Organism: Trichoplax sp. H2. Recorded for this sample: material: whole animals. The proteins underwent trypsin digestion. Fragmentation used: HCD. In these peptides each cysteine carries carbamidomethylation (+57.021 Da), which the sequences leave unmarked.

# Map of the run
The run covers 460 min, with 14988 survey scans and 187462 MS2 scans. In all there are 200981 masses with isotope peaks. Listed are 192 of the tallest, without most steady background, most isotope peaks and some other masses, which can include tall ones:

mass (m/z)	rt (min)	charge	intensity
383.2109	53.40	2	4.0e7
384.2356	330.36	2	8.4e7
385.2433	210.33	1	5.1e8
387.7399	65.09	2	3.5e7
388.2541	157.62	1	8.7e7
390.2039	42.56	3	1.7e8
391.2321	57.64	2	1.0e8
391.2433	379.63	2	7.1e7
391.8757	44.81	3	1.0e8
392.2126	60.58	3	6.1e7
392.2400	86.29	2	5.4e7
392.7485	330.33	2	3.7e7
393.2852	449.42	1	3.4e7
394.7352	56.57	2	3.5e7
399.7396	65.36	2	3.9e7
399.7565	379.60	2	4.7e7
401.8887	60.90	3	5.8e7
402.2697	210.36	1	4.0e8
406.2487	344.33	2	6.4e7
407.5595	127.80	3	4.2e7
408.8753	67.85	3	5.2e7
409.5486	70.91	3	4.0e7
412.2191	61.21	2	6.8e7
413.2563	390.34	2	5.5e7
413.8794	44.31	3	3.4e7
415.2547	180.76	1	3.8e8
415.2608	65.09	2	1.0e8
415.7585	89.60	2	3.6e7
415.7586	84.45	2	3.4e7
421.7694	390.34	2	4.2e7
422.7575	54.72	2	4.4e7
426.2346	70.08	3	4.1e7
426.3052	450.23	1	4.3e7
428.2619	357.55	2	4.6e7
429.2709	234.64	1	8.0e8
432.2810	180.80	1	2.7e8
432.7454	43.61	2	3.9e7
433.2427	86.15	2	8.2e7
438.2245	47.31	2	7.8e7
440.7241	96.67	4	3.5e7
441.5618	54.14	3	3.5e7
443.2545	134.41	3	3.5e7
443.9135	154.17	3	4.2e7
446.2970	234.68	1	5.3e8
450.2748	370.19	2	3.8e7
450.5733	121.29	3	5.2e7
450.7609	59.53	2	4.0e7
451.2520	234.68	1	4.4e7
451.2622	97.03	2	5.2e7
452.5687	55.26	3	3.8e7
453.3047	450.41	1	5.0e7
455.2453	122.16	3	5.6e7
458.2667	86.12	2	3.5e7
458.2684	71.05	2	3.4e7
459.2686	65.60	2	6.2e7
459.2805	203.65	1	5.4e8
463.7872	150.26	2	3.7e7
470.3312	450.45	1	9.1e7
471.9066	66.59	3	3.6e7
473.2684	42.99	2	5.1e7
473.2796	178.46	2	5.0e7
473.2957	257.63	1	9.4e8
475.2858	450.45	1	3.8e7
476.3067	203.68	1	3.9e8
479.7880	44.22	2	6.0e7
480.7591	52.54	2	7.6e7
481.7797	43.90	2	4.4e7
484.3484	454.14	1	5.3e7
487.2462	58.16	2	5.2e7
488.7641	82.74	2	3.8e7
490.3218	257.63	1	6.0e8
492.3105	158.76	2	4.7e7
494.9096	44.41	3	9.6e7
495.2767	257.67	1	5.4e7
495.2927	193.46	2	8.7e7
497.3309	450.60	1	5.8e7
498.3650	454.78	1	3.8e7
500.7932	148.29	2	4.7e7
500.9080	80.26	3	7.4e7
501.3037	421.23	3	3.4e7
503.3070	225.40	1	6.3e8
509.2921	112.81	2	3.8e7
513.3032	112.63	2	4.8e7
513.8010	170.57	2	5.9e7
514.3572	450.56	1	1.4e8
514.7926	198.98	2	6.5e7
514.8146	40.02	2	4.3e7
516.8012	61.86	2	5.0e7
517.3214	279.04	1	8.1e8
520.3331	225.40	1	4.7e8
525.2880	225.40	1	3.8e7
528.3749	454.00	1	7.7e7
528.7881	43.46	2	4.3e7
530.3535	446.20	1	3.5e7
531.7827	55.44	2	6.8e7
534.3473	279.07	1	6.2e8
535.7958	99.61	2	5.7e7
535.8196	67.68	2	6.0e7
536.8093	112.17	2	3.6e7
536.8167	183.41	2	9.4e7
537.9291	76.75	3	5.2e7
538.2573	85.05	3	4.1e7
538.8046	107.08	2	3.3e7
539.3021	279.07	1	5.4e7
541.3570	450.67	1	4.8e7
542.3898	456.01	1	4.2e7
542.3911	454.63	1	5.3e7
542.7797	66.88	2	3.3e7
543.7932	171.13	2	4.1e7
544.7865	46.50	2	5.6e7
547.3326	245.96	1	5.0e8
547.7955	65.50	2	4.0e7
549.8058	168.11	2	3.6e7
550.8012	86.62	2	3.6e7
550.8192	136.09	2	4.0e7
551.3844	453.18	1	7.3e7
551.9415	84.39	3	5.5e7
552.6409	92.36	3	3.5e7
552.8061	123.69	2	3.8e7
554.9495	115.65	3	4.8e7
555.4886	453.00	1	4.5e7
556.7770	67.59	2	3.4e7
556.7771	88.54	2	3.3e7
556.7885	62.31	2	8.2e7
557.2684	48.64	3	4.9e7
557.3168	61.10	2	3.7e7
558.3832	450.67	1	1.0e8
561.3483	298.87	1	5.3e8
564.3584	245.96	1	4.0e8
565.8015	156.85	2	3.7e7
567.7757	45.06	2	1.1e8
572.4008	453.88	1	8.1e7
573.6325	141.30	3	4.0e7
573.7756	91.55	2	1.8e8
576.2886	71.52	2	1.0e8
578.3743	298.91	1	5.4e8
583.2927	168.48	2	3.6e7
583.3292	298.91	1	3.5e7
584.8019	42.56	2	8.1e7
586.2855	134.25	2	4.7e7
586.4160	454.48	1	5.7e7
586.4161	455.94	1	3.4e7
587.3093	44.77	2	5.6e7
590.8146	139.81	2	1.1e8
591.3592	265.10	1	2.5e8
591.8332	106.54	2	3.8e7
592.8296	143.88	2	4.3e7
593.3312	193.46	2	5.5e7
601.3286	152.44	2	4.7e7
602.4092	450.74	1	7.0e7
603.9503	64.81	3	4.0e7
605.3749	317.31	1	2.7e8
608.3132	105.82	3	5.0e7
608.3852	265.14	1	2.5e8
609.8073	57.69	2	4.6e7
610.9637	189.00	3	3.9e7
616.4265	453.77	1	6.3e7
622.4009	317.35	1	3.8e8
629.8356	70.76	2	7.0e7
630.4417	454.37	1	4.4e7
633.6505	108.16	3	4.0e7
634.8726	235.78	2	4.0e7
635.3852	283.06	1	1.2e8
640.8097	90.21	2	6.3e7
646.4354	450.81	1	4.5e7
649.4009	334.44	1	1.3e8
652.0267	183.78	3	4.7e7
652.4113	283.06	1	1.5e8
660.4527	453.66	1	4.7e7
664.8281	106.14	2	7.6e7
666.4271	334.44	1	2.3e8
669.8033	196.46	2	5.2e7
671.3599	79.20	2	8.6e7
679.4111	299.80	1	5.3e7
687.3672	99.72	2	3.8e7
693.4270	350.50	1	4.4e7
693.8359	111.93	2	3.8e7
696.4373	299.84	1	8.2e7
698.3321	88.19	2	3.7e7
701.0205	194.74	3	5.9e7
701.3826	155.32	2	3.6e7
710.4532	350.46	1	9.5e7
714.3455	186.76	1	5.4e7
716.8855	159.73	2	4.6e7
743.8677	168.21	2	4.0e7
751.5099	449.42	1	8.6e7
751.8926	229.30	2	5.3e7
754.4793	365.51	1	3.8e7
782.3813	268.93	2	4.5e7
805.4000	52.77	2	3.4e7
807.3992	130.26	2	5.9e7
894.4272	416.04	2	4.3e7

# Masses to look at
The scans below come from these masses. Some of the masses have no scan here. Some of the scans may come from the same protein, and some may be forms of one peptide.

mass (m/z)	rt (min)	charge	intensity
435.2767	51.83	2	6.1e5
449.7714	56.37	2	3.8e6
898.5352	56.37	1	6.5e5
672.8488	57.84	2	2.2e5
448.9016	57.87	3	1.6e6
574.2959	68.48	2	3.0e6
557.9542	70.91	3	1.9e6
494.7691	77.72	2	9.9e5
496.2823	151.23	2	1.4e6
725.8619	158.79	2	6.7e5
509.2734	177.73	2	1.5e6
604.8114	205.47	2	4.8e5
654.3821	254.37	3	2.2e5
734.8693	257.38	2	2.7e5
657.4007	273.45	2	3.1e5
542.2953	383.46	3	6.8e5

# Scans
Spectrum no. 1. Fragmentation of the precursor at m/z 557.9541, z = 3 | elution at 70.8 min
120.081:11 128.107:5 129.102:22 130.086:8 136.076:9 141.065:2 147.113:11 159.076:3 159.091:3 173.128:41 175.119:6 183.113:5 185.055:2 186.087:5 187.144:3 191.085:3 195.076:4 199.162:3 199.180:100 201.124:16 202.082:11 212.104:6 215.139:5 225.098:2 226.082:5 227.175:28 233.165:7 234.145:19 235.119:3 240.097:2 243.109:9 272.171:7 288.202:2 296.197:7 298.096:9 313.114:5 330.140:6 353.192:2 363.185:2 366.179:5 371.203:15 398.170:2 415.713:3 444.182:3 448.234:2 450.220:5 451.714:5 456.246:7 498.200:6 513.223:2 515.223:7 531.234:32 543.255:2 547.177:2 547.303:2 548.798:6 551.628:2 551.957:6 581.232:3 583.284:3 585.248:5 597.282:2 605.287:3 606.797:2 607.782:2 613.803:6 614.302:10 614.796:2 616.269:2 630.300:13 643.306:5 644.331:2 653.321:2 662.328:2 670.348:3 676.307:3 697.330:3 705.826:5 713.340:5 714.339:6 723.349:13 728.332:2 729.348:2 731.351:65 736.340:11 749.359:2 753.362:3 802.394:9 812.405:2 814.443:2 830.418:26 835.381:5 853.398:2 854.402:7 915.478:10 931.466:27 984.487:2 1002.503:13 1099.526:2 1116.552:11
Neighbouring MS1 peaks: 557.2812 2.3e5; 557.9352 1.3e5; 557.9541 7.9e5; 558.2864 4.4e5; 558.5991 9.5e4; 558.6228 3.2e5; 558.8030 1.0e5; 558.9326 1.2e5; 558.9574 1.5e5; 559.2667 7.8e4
Proposed peptide: LLSNQNATVTVCHSK (very high)
Source protein: C-1-tetrahydrofolate synthase, cytoplasmic (TRIADDRAFT_49681, B3RLI4, Trichoplax adhaerens)
Fragment assignments:
147.113,y1
234.145,y2
371.203,y3
531.234,y4
630.300,y5
731.351,y6
366.179,y6 2+
830.418,y7
415.713,y7 2+
931.466,y8
1002.503,y9
1116.552,y10
723.349,y13 2+
227.175,b2
670.348,b6
129.102,y1-H2O
130.086,y1-NH3
353.192,y3-H2O
513.223,y4-H2O
713.340,y6-H2O
812.405,y7-H2O
984.487,y9-H2O
1099.526,y10-NH3
613.803,y11-H2O 2+
714.339,y13-H2O 2+
296.197,b3-H2O
653.321,b6-NH3
199.180,a2
173.128,int LS-CO
183.113,int LS-H2O
186.087,int NA
201.124,int LS
202.082,int SN
225.098,int HS
243.109,int NQ
298.096,int CH
330.140,int SNQ
444.182,int SNQN

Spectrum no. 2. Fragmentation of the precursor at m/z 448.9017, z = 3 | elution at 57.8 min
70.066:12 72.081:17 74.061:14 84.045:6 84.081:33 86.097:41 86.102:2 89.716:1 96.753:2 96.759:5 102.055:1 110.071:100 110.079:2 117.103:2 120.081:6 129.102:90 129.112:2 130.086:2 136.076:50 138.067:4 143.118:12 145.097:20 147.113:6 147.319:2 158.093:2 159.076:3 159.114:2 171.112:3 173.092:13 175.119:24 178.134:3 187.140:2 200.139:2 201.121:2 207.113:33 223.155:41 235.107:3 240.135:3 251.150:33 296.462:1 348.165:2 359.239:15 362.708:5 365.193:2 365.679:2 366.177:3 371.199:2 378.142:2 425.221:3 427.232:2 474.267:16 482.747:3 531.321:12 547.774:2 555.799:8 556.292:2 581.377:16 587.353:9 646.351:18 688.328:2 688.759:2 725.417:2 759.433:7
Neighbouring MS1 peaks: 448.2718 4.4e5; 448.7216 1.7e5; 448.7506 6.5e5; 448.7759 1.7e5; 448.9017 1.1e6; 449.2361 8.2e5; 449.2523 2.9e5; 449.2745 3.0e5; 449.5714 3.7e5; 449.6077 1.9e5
Proposed peptide: AYKEEHIDLAR (very high)
Source protein: C-1-tetrahydrofolate synthase, cytoplasmic (TRIADDRAFT_49681, B3RLI4, Trichoplax adhaerens)
Fragment assignments:
175.119,y1
359.239,y3
474.267,y4
587.353,y5
362.708,y6 2+
427.232,y7 2+
555.799,y9 2+
425.221,y10 3+
235.107,b2
158.093,y1-NH3
482.747,y8-H2O 2+
207.113,a2
223.155,int HI-CO
251.150,int HI
366.177,int HID
84.045,immonium E-H2O
84.081,immonium K-NH3
86.097,immonium L/I
102.055,immonium E
110.071,immonium H
129.112,immonium R
136.076,immonium Y

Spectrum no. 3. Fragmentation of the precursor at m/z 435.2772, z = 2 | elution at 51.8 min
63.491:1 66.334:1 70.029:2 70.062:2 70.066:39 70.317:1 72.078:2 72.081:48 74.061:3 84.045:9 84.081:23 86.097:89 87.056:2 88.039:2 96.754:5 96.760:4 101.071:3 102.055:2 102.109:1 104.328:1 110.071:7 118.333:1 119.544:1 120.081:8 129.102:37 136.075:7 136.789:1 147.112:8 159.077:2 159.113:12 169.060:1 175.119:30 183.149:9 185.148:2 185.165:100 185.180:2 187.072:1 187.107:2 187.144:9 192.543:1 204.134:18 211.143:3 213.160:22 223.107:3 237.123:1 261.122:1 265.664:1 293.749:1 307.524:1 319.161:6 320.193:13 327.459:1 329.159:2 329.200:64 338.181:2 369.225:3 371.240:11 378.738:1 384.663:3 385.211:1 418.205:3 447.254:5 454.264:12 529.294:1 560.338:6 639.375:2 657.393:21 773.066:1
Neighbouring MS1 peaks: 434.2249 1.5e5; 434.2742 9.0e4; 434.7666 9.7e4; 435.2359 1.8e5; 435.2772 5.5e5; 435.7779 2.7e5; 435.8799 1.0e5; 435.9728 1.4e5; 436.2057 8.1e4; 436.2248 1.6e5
Proposed peptide: LVPLKDGK (very high)
Source protein: C-1-tetrahydrofolate synthase, cytoplasmic (TRIADDRAFT_49681, B3RLI4, Trichoplax adhaerens)
Fragment assignments:
147.112,y1
204.134,y2
319.161,y3
447.254,y4
560.338,y5
657.393,y6
329.200,y6 2+
378.738,y7 2+
213.160,b2
129.102,y1-H2O
187.107,y2-NH3
639.375,y6-H2O
320.193,y6-H2O 2+
185.165,a2
183.149,int PL-CO
211.143,int PL
454.264,int PLKD
70.066,immonium P
72.081,immonium V
84.081,immonium K-NH3
86.097,immonium L/I
88.039,immonium D

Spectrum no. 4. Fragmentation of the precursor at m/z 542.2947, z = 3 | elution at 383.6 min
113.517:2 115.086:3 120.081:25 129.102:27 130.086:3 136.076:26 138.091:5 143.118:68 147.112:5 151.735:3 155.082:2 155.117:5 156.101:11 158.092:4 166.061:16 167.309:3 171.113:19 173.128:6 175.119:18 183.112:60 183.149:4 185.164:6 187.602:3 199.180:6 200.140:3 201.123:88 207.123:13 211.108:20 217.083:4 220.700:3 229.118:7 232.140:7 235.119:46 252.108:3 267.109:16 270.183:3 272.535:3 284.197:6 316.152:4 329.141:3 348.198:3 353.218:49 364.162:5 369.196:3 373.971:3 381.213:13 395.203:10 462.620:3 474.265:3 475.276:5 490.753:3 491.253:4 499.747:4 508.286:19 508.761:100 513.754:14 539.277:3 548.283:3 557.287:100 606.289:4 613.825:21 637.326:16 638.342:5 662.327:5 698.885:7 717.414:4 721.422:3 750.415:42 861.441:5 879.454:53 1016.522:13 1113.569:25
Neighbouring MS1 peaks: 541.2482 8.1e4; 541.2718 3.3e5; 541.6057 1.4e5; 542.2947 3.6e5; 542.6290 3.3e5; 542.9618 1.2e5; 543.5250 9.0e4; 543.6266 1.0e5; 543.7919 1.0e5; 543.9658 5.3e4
Proposed peptide: EVGILPHELELYGR (very high)
Source protein: C-1-tetrahydrofolate synthase, cytoplasmic (TRIADDRAFT_49681, B3RLI4, Trichoplax adhaerens)
Fragment assignments:
175.119,y1
232.140,y2
395.203,y3
508.286,y4
637.326,y5
750.415,y6
879.454,y7
1016.522,y8
508.761,y8 2+
1113.569,y9
557.287,y9 2+
613.825,y10 2+
698.885,y12 2+
229.118,b2
158.092,y1-NH3
861.441,y7-H2O
548.283,y9-H2O 2+
211.108,b2-H2O
381.213,b4-H2O
201.123,a2
143.118,int GI-CO
171.113,int GI
207.123,int PH-CO
235.119,int PH
267.109,int HE
270.183,int VGI
284.197,int GIL
364.162,int PHE
606.289,int PHELE
136.076,immonium Y

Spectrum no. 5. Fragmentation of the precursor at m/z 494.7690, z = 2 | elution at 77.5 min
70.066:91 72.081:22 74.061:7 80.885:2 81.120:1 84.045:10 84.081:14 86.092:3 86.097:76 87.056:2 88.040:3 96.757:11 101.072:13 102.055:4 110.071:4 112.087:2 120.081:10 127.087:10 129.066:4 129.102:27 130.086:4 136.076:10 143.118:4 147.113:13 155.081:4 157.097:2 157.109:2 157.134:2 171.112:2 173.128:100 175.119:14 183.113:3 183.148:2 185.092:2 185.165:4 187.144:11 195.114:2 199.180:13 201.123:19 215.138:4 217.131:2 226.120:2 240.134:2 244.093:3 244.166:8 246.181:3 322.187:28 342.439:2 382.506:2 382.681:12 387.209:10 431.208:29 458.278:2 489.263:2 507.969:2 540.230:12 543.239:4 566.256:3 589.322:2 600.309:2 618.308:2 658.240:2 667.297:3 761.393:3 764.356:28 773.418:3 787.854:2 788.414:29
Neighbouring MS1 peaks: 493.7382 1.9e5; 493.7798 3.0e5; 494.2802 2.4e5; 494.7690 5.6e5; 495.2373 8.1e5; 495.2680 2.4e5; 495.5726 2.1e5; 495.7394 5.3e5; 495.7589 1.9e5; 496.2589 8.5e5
Proposed peptide: TVGLENEVK (very high)
Source protein: C-1-tetrahydrofolate synthase, cytoplasmic (TRIADDRAFT_49681, B3RLI4, Trichoplax adhaerens)
Fragment assignments:
147.113,y1
246.181,y2
489.263,y4
618.308,y5
788.414,y7
201.123,b2
129.102,y1-H2O
130.086,y1-NH3
183.113,b2-H2O
240.134,b3-H2O
74.061,a1
173.128,a2
72.081,immonium V
84.045,immonium E-H2O
84.081,immonium K-NH3
86.097,immonium L/I
87.056,immonium N
102.055,immonium E

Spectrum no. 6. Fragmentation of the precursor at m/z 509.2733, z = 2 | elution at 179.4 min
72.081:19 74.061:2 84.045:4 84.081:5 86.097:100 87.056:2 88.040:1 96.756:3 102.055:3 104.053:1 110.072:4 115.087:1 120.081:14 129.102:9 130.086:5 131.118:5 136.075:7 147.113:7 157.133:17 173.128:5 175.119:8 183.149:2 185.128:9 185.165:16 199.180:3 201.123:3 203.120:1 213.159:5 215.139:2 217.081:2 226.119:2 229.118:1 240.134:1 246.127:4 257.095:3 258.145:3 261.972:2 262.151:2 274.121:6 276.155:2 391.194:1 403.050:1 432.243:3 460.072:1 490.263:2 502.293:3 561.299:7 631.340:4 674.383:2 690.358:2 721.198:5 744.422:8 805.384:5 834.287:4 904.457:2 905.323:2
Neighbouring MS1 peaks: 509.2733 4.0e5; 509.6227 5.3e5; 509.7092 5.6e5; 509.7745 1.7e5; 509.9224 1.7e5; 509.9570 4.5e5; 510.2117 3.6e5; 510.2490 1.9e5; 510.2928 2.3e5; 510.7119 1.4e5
Proposed peptide: ICLEVLDR (very high)
Source protein: C-1-tetrahydrofolate synthase, cytoplasmic (TRIADDRAFT_49681, B3RLI4, Trichoplax adhaerens)
Fragment assignments:
175.119,y1
502.293,y4
631.340,y5
744.422,y6
904.457,y7
274.121,b2
246.127,a2
201.123,int EV-CO
229.118,int EV
72.081,immonium V
84.045,immonium E-H2O
86.097,immonium L/I
88.040,immonium D
102.055,immonium E
Probable co-eluting peptide: VITTPQAAAIAVESR/3 at m/z 509.62, with b2 213.159, y2 262.151, y3 391.194, y4 490.263, y5 561.299, y6 674.383

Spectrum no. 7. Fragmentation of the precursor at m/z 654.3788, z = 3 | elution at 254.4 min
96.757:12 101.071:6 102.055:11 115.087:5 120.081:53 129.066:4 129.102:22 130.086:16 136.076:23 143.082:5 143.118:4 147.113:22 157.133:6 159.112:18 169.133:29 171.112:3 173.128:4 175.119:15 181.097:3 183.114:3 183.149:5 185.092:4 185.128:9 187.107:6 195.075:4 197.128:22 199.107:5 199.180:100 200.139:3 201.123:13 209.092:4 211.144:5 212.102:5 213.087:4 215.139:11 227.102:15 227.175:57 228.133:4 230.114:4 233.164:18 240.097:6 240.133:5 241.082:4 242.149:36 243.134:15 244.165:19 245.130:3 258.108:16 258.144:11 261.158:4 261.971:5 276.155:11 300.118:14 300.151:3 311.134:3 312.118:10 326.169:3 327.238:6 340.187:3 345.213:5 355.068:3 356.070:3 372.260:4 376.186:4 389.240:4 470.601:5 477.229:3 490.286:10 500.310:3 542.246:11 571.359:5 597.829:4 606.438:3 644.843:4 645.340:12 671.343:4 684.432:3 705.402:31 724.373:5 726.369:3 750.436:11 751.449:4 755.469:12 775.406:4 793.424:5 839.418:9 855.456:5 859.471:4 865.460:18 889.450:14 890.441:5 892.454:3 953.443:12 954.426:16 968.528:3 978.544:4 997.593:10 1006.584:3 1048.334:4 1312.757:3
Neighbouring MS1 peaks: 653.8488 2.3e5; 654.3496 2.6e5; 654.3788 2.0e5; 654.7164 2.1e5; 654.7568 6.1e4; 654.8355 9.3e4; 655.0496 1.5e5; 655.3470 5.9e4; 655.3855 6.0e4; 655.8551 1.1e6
Proposed peptide: LLEPVPSDIEIALAQKPK (high)
Source protein: C-1-tetrahydrofolate synthase, cytoplasmic (TRIADDRAFT_49681, B3RLI4, Trichoplax adhaerens)
Fragment assignments:
147.113,y1
244.165,y2
372.260,y3
500.310,y4
571.359,y5
684.432,y6
755.469,y7
997.593,y9
1312.757,y12
705.402,y13 2+
227.175,b2
129.102,y1-H2O
130.086,y1-NH3
242.149,y4-NH3 2+
859.471,y16-NH3 2+
199.180,a2
300.118,int PSD
326.169,int EPV
340.187,int LEP
542.246,int PSDIE
101.071,immonium Q
102.055,immonium E
Probable co-eluting peptide: QEALDFLTLEK/2 at m/z 653.85, with b2 258.108, y2 276.155, y3 389.240, y4 490.286, y6 750.436, y7 865.460, y8 978.544

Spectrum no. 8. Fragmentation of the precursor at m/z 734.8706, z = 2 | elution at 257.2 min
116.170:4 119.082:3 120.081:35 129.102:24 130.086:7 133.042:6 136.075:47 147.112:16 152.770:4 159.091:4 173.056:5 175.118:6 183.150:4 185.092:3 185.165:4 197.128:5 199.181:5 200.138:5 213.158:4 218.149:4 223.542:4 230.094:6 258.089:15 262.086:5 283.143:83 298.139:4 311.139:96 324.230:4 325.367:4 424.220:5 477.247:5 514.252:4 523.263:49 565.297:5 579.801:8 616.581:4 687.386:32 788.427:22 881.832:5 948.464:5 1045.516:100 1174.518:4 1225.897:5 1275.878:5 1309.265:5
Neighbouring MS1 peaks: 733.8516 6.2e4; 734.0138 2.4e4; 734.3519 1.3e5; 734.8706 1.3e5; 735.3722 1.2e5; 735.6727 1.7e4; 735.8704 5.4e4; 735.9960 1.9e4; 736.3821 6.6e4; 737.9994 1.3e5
Proposed peptide: YFIPCTPLGCLK (very high)
Source protein: C-1-tetrahydrofolate synthase, cytoplasmic (TRIADDRAFT_49681, B3RLI4, Trichoplax adhaerens)
Fragment assignments:
147.112,y1
477.247,y4
687.386,y6
788.427,y7
948.464,y8
1045.516,y9
523.263,y9 2+
579.801,y10 2+
311.139,b2
424.220,b3
129.102,y1-H2O
130.086,y1-NH3
514.252,y9-H2O 2+
283.143,a2
230.094,int PC-CO
258.089,int PC
262.086,int CT
120.081,immonium F
133.042,immonium C(cam)
136.075,immonium Y

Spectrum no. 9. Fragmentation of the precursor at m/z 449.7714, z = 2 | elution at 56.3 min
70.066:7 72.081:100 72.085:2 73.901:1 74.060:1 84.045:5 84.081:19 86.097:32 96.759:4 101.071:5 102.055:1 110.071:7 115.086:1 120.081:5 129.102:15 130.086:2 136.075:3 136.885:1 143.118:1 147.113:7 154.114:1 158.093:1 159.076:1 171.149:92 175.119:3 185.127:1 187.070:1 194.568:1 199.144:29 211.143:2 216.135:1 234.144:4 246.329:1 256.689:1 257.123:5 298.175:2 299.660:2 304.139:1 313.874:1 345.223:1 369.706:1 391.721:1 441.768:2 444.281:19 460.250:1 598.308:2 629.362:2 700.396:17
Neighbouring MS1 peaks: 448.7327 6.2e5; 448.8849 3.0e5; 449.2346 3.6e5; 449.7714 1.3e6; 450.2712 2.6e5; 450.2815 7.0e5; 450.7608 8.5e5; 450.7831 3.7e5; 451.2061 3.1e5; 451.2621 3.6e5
Proposed peptide: VVAGQPLSK (very high)
Source protein: C-1-tetrahydrofolate synthase, cytoplasmic (TRIADDRAFT_49681, B3RLI4, Trichoplax adhaerens)
Fragment assignments:
147.113,y1
234.144,y2
444.281,y4
629.362,y6
700.396,y7
199.144,b2
129.102,y1-H2O
130.086,y1-NH3
216.135,y2-H2O
391.721,y8-NH3 2+
171.149,a2
211.143,int PL
257.123,int AGQ
298.175,int PLS
70.066,immonium P
72.081,immonium V
84.045,immonium Q-NH3
84.081,immonium K-NH3
86.097,immonium L/I
101.071,immonium Q

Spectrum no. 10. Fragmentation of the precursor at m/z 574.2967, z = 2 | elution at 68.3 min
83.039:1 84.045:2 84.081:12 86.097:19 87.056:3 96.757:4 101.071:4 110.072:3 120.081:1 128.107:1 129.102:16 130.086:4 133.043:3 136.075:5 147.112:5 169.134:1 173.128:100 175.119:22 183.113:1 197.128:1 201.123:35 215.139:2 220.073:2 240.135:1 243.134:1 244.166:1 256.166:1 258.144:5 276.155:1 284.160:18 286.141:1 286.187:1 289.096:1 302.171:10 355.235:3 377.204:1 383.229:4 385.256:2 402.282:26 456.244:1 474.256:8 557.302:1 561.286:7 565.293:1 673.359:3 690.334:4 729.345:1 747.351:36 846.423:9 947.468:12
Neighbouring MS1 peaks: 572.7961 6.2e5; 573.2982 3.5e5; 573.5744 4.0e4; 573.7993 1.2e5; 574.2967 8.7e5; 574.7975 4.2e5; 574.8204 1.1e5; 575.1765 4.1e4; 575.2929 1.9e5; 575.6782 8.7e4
Proposed peptide: SITVGESPTEK (very high)
Source protein: C-1-tetrahydrofolate synthase, cytoplasmic (TRIADDRAFT_49681, B3RLI4, Trichoplax adhaerens)
Fragment assignments:
147.112,y1
276.155,y2
377.204,y3
474.256,y4
561.286,y5
690.334,y6
747.351,y7
846.423,y8
947.468,y9
201.123,b2
302.171,b3
129.102,y1-H2O
130.086,y1-NH3
258.144,y2-H2O
456.244,y4-H2O
729.345,y7-H2O
183.113,b2-H2O
284.160,b3-H2O
383.229,b4-H2O
173.128,a2
565.293,p-H2O 2+
197.128,int IT-H2O
215.139,int IT
286.141,int VGE
84.045,immonium E-H2O
84.081,immonium K-NH3
86.097,immonium L/I

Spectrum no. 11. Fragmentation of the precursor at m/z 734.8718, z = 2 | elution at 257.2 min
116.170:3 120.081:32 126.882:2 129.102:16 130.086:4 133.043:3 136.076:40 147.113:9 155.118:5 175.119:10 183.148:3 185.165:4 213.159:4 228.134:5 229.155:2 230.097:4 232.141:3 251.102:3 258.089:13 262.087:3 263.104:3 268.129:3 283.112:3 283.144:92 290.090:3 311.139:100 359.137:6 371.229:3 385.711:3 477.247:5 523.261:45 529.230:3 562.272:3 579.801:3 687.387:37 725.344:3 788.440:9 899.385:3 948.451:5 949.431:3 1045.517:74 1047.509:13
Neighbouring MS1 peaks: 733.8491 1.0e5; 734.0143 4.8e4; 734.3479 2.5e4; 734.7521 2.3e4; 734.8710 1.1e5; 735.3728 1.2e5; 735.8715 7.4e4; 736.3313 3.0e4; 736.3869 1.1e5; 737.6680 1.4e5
Same precursor as scan 8 and at about the same time. The peaks in common include that scan's y1, y4, y6, y7, y8, y9, y9 2+ and y10 2+.
Proposed peptide: YFIPCTPLGCLK (very high)
Source protein: C-1-tetrahydrofolate synthase, cytoplasmic (TRIADDRAFT_49681, B3RLI4, Trichoplax adhaerens)
Fragment assignments:
147.113,y1
477.247,y4
687.387,y6
788.440,y7
948.451,y8
1045.517,y9
523.261,y9 2+
579.801,y10 2+
311.139,b2
129.102,y1-H2O
130.086,y1-NH3
385.711,y7-H2O 2+
283.144,a2
230.097,int PC-CO
258.089,int PC
262.087,int CT
359.137,int PCT
120.081,immonium F
133.043,immonium C(cam)
136.076,immonium Y

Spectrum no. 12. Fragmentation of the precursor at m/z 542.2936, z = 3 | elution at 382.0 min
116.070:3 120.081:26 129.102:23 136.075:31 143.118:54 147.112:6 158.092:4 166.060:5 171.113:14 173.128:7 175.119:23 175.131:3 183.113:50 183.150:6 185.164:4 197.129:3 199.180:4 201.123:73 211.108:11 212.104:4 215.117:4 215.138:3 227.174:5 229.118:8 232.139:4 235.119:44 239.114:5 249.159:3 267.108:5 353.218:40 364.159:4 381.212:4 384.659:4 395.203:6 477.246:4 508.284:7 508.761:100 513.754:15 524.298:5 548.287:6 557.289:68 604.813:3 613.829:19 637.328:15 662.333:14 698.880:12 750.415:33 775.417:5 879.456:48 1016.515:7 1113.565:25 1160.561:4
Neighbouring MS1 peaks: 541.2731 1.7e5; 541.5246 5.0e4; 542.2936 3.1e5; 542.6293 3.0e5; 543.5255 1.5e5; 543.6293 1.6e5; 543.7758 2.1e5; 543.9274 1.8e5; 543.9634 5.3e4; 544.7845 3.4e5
Same precursor as scan 4, but 2 min earlier. Recurring here: that scan's y6, y7, y8, y8 2+, y9, y9 2+, y10 2+ and y12 2+.
Proposed peptide: EVGILPHELELYGR (very high)
Source protein: C-1-tetrahydrofolate synthase, cytoplasmic (TRIADDRAFT_49681, B3RLI4, Trichoplax adhaerens)
Fragment assignments:
175.119,y1
232.139,y2
395.203,y3
508.284,y4
637.328,y5
750.415,y6
879.456,y7
1016.515,y8
508.761,y8 2+
1113.565,y9
557.289,y9 2+
613.829,y10 2+
698.880,y12 2+
229.118,b2
158.092,y1-NH3
215.117,y2-NH3
548.287,y9-H2O 2+
211.108,b2-H2O
381.212,b4-H2O
201.123,a2
143.118,int GI-CO
171.113,int GI
199.180,int IL-CO
227.174,int IL
235.119,int PH
239.114,int HE-CO
267.108,int HE
364.159,int PHE
477.246,int LPHE
136.075,immonium Y

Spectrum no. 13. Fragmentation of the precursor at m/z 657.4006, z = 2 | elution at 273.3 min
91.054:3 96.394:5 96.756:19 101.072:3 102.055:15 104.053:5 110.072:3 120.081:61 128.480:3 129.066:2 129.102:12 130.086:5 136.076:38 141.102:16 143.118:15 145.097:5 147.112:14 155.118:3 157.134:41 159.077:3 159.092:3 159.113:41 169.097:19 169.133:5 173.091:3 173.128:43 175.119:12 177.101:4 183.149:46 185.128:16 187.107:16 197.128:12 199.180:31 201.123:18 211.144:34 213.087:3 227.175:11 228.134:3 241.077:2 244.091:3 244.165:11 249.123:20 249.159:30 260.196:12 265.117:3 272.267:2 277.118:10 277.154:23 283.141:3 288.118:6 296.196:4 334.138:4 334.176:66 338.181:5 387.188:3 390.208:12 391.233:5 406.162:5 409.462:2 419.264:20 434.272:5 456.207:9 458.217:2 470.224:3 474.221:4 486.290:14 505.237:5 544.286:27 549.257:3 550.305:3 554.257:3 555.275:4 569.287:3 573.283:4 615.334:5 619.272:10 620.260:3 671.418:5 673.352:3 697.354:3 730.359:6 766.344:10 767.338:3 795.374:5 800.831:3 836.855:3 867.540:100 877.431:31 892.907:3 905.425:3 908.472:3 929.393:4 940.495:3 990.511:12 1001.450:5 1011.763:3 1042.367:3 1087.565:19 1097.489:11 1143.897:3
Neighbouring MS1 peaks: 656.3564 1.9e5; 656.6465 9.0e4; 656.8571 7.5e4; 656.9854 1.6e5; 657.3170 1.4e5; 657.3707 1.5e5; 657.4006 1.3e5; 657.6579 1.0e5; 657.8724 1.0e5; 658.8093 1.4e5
Proposed peptide: LYGIPVVVAINR (high)
Source protein: C-1-tetrahydrofolate synthase, cytoplasmic (TRIADDRAFT_49681, B3RLI4, Trichoplax adhaerens)
Fragment assignments:
175.119,y1
671.418,y6
867.540,y8
434.272,y8 2+
277.154,b2
334.176,b3
249.159,a2
296.196,int PVV
136.076,immonium Y

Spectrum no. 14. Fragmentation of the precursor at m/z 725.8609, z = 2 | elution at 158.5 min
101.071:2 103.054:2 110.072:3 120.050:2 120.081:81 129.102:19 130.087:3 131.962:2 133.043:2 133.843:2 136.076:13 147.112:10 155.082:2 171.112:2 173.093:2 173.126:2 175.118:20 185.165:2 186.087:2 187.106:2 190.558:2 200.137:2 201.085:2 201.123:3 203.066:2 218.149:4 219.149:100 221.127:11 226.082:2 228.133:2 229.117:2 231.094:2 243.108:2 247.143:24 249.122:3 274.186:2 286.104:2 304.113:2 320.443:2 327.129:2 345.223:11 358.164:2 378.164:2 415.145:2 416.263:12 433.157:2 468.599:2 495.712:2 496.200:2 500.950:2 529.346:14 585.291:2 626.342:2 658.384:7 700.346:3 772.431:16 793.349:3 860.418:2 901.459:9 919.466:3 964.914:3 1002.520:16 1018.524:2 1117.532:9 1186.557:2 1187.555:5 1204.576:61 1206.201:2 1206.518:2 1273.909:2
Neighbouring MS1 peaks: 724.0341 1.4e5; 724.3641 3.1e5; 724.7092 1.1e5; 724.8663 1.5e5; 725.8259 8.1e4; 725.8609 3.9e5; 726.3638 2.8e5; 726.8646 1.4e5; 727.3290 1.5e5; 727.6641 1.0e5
Proposed peptide: FVSDTENELAAVR (very high)
Source protein: C-1-tetrahydrofolate synthase, cytoplasmic (TRIADDRAFT_49681, B3RLI4, Trichoplax adhaerens)
Fragment assignments:
175.118,y1
274.186,y2
345.223,y3
416.263,y4
529.346,y5
658.384,y6
772.431,y7
901.459,y8
1002.520,y9
1117.532,y10
1204.576,y11
247.143,b2
793.349,b7
1186.557,y11-H2O
1187.555,y11-NH3
219.149,a2
171.112,int AV
187.106,int VS
203.066,int SD
231.094,int TE
286.104,int SDT-H2O
304.113,int SDT
433.157,int SDTE
120.081,immonium F

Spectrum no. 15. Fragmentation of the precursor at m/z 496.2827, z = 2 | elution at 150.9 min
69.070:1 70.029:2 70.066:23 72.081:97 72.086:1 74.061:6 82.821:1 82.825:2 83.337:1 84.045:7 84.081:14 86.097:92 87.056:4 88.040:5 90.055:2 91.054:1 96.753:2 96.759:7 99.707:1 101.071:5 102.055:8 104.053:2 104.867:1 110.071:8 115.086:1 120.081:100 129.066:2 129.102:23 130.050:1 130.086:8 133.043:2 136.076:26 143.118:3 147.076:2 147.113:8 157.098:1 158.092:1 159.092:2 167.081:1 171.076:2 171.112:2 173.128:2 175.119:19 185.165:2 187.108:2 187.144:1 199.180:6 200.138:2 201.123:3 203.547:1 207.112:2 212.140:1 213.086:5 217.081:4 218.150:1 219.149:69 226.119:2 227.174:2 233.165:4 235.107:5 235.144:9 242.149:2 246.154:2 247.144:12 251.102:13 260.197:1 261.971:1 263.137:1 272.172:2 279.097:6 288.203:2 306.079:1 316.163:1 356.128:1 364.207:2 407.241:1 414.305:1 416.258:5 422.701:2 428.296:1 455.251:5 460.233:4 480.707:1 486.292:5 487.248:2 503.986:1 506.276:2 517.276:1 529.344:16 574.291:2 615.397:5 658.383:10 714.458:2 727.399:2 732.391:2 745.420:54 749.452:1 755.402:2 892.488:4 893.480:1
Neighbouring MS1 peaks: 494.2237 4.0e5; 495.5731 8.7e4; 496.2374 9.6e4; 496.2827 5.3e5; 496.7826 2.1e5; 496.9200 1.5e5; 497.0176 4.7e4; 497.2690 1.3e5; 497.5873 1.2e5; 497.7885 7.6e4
Proposed peptide: VFSEIQLR (very high)
Source protein: C-1-tetrahydrofolate synthase, cytoplasmic (TRIADDRAFT_49681, B3RLI4, Trichoplax adhaerens)
Fragment assignments:
175.119,y1
288.203,y2
416.258,y3
529.344,y4
658.383,y5
745.420,y6
892.488,y7
247.144,b2
158.092,y1-NH3
364.207,y6-H2O 2+
316.163,b3-H2O
219.149,a2
207.112,int FS-CO
217.081,int SE
235.107,int FS
242.149,int IQ
72.081,immonium V
84.045,immonium E-H2O
86.097,immonium L/I
101.071,immonium Q
102.055,immonium E
120.081,immonium F

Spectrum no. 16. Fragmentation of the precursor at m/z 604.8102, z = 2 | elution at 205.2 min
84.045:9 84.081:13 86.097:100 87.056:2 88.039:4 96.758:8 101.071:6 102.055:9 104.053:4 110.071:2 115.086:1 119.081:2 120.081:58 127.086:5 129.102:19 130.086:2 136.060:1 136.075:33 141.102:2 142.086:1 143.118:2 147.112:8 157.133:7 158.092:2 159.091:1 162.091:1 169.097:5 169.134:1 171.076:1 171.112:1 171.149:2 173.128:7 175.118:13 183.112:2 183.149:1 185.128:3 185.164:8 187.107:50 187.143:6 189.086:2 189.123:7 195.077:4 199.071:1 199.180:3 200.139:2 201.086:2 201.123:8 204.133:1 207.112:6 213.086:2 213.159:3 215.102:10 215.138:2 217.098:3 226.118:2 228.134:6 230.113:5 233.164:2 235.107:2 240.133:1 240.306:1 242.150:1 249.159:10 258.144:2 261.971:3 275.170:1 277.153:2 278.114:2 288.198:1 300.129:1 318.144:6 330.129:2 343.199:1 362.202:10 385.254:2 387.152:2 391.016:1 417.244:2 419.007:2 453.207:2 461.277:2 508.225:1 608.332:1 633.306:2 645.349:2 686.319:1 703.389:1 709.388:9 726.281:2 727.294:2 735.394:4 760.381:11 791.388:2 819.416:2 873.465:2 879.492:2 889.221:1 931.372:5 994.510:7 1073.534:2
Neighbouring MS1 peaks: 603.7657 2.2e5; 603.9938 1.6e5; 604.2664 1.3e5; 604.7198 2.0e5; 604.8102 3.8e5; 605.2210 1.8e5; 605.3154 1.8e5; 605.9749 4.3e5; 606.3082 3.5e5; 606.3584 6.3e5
Proposed peptide: DVDGLTFVSAGK (very high)
Source protein: C-1-tetrahydrofolate synthase, cytoplasmic (TRIADDRAFT_49681, B3RLI4, Trichoplax adhaerens)
Fragment assignments:
147.112,y1
204.133,y2
275.170,y3
362.202,y4
461.277,y5
608.332,y6
709.388,y7
879.492,y9
994.510,y10
215.102,b2
330.129,b3
387.152,b4
129.102,y1-H2O
130.086,y1-NH3
258.144,y3-NH3
88.039,a1
187.107,a2
143.118,int GL-CO
171.112,int GL
187.143,int LT-CO
215.138,int LT
84.081,immonium K-NH3
86.097,immonium L/I
120.081,immonium F

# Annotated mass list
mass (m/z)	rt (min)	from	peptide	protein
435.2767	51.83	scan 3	LVPLKDGK	C-1-tetrahydrofolate synthase, cytoplasmic (B3RLI4)
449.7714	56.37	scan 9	VVAGQPLSK	C-1-tetrahydrofolate synthase, cytoplasmic (B3RLI4)
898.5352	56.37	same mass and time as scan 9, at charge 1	VVAGQPLSK	C-1-tetrahydrofolate synthase, cytoplasmic (B3RLI4)
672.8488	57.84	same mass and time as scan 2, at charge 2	AYKEEHIDLAR	C-1-tetrahydrofolate synthase, cytoplasmic (B3RLI4)
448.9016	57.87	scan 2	AYKEEHIDLAR	C-1-tetrahydrofolate synthase, cytoplasmic (B3RLI4)
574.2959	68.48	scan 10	SITVGESPTEK	C-1-tetrahydrofolate synthase, cytoplasmic (B3RLI4)
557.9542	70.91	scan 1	LLSNQNATVTVCHSK	C-1-tetrahydrofolate synthase, cytoplasmic (B3RLI4)
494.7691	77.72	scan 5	TVGLENEVK	C-1-tetrahydrofolate synthase, cytoplasmic (B3RLI4)
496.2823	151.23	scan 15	VFSEIQLR	C-1-tetrahydrofolate synthase, cytoplasmic (B3RLI4)
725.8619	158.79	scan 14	FVSDTENELAAVR	C-1-tetrahydrofolate synthase, cytoplasmic (B3RLI4)
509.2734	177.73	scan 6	ICLEVLDR	C-1-tetrahydrofolate synthase, cytoplasmic (B3RLI4)
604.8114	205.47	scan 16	DVDGLTFVSAGK	C-1-tetrahydrofolate synthase, cytoplasmic (B3RLI4)
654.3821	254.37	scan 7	LLEPVPSDIEIALAQKPK	C-1-tetrahydrofolate synthase, cytoplasmic (B3RLI4)
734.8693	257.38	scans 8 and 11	YFIPCTPLGCLK	C-1-tetrahydrofolate synthase, cytoplasmic (B3RLI4)
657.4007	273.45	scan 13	LYGIPVVVAINR	C-1-tetrahydrofolate synthase, cytoplasmic (B3RLI4)
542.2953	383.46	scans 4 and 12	EVGILPHELELYGR	C-1-tetrahydrofolate synthase, cytoplasmic (B3RLI4)

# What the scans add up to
- Scans 1, 2, 3, 4, 5, 6, 7, 8, 9, 10, 11, 12, 13, 14, 15 and 16: 14 peptides of C-1-tetrahydrofolate synthase, cytoplasmic (TRIADDRAFT_49681, B3RLI4, Trichoplax adhaerens). These scans cover residues 83-94, 103-114, 144-167, 270-287, 295-308, 313-320, 437-444, 446-453, 501-511, 671-690 and 705-729 of its 893 residues.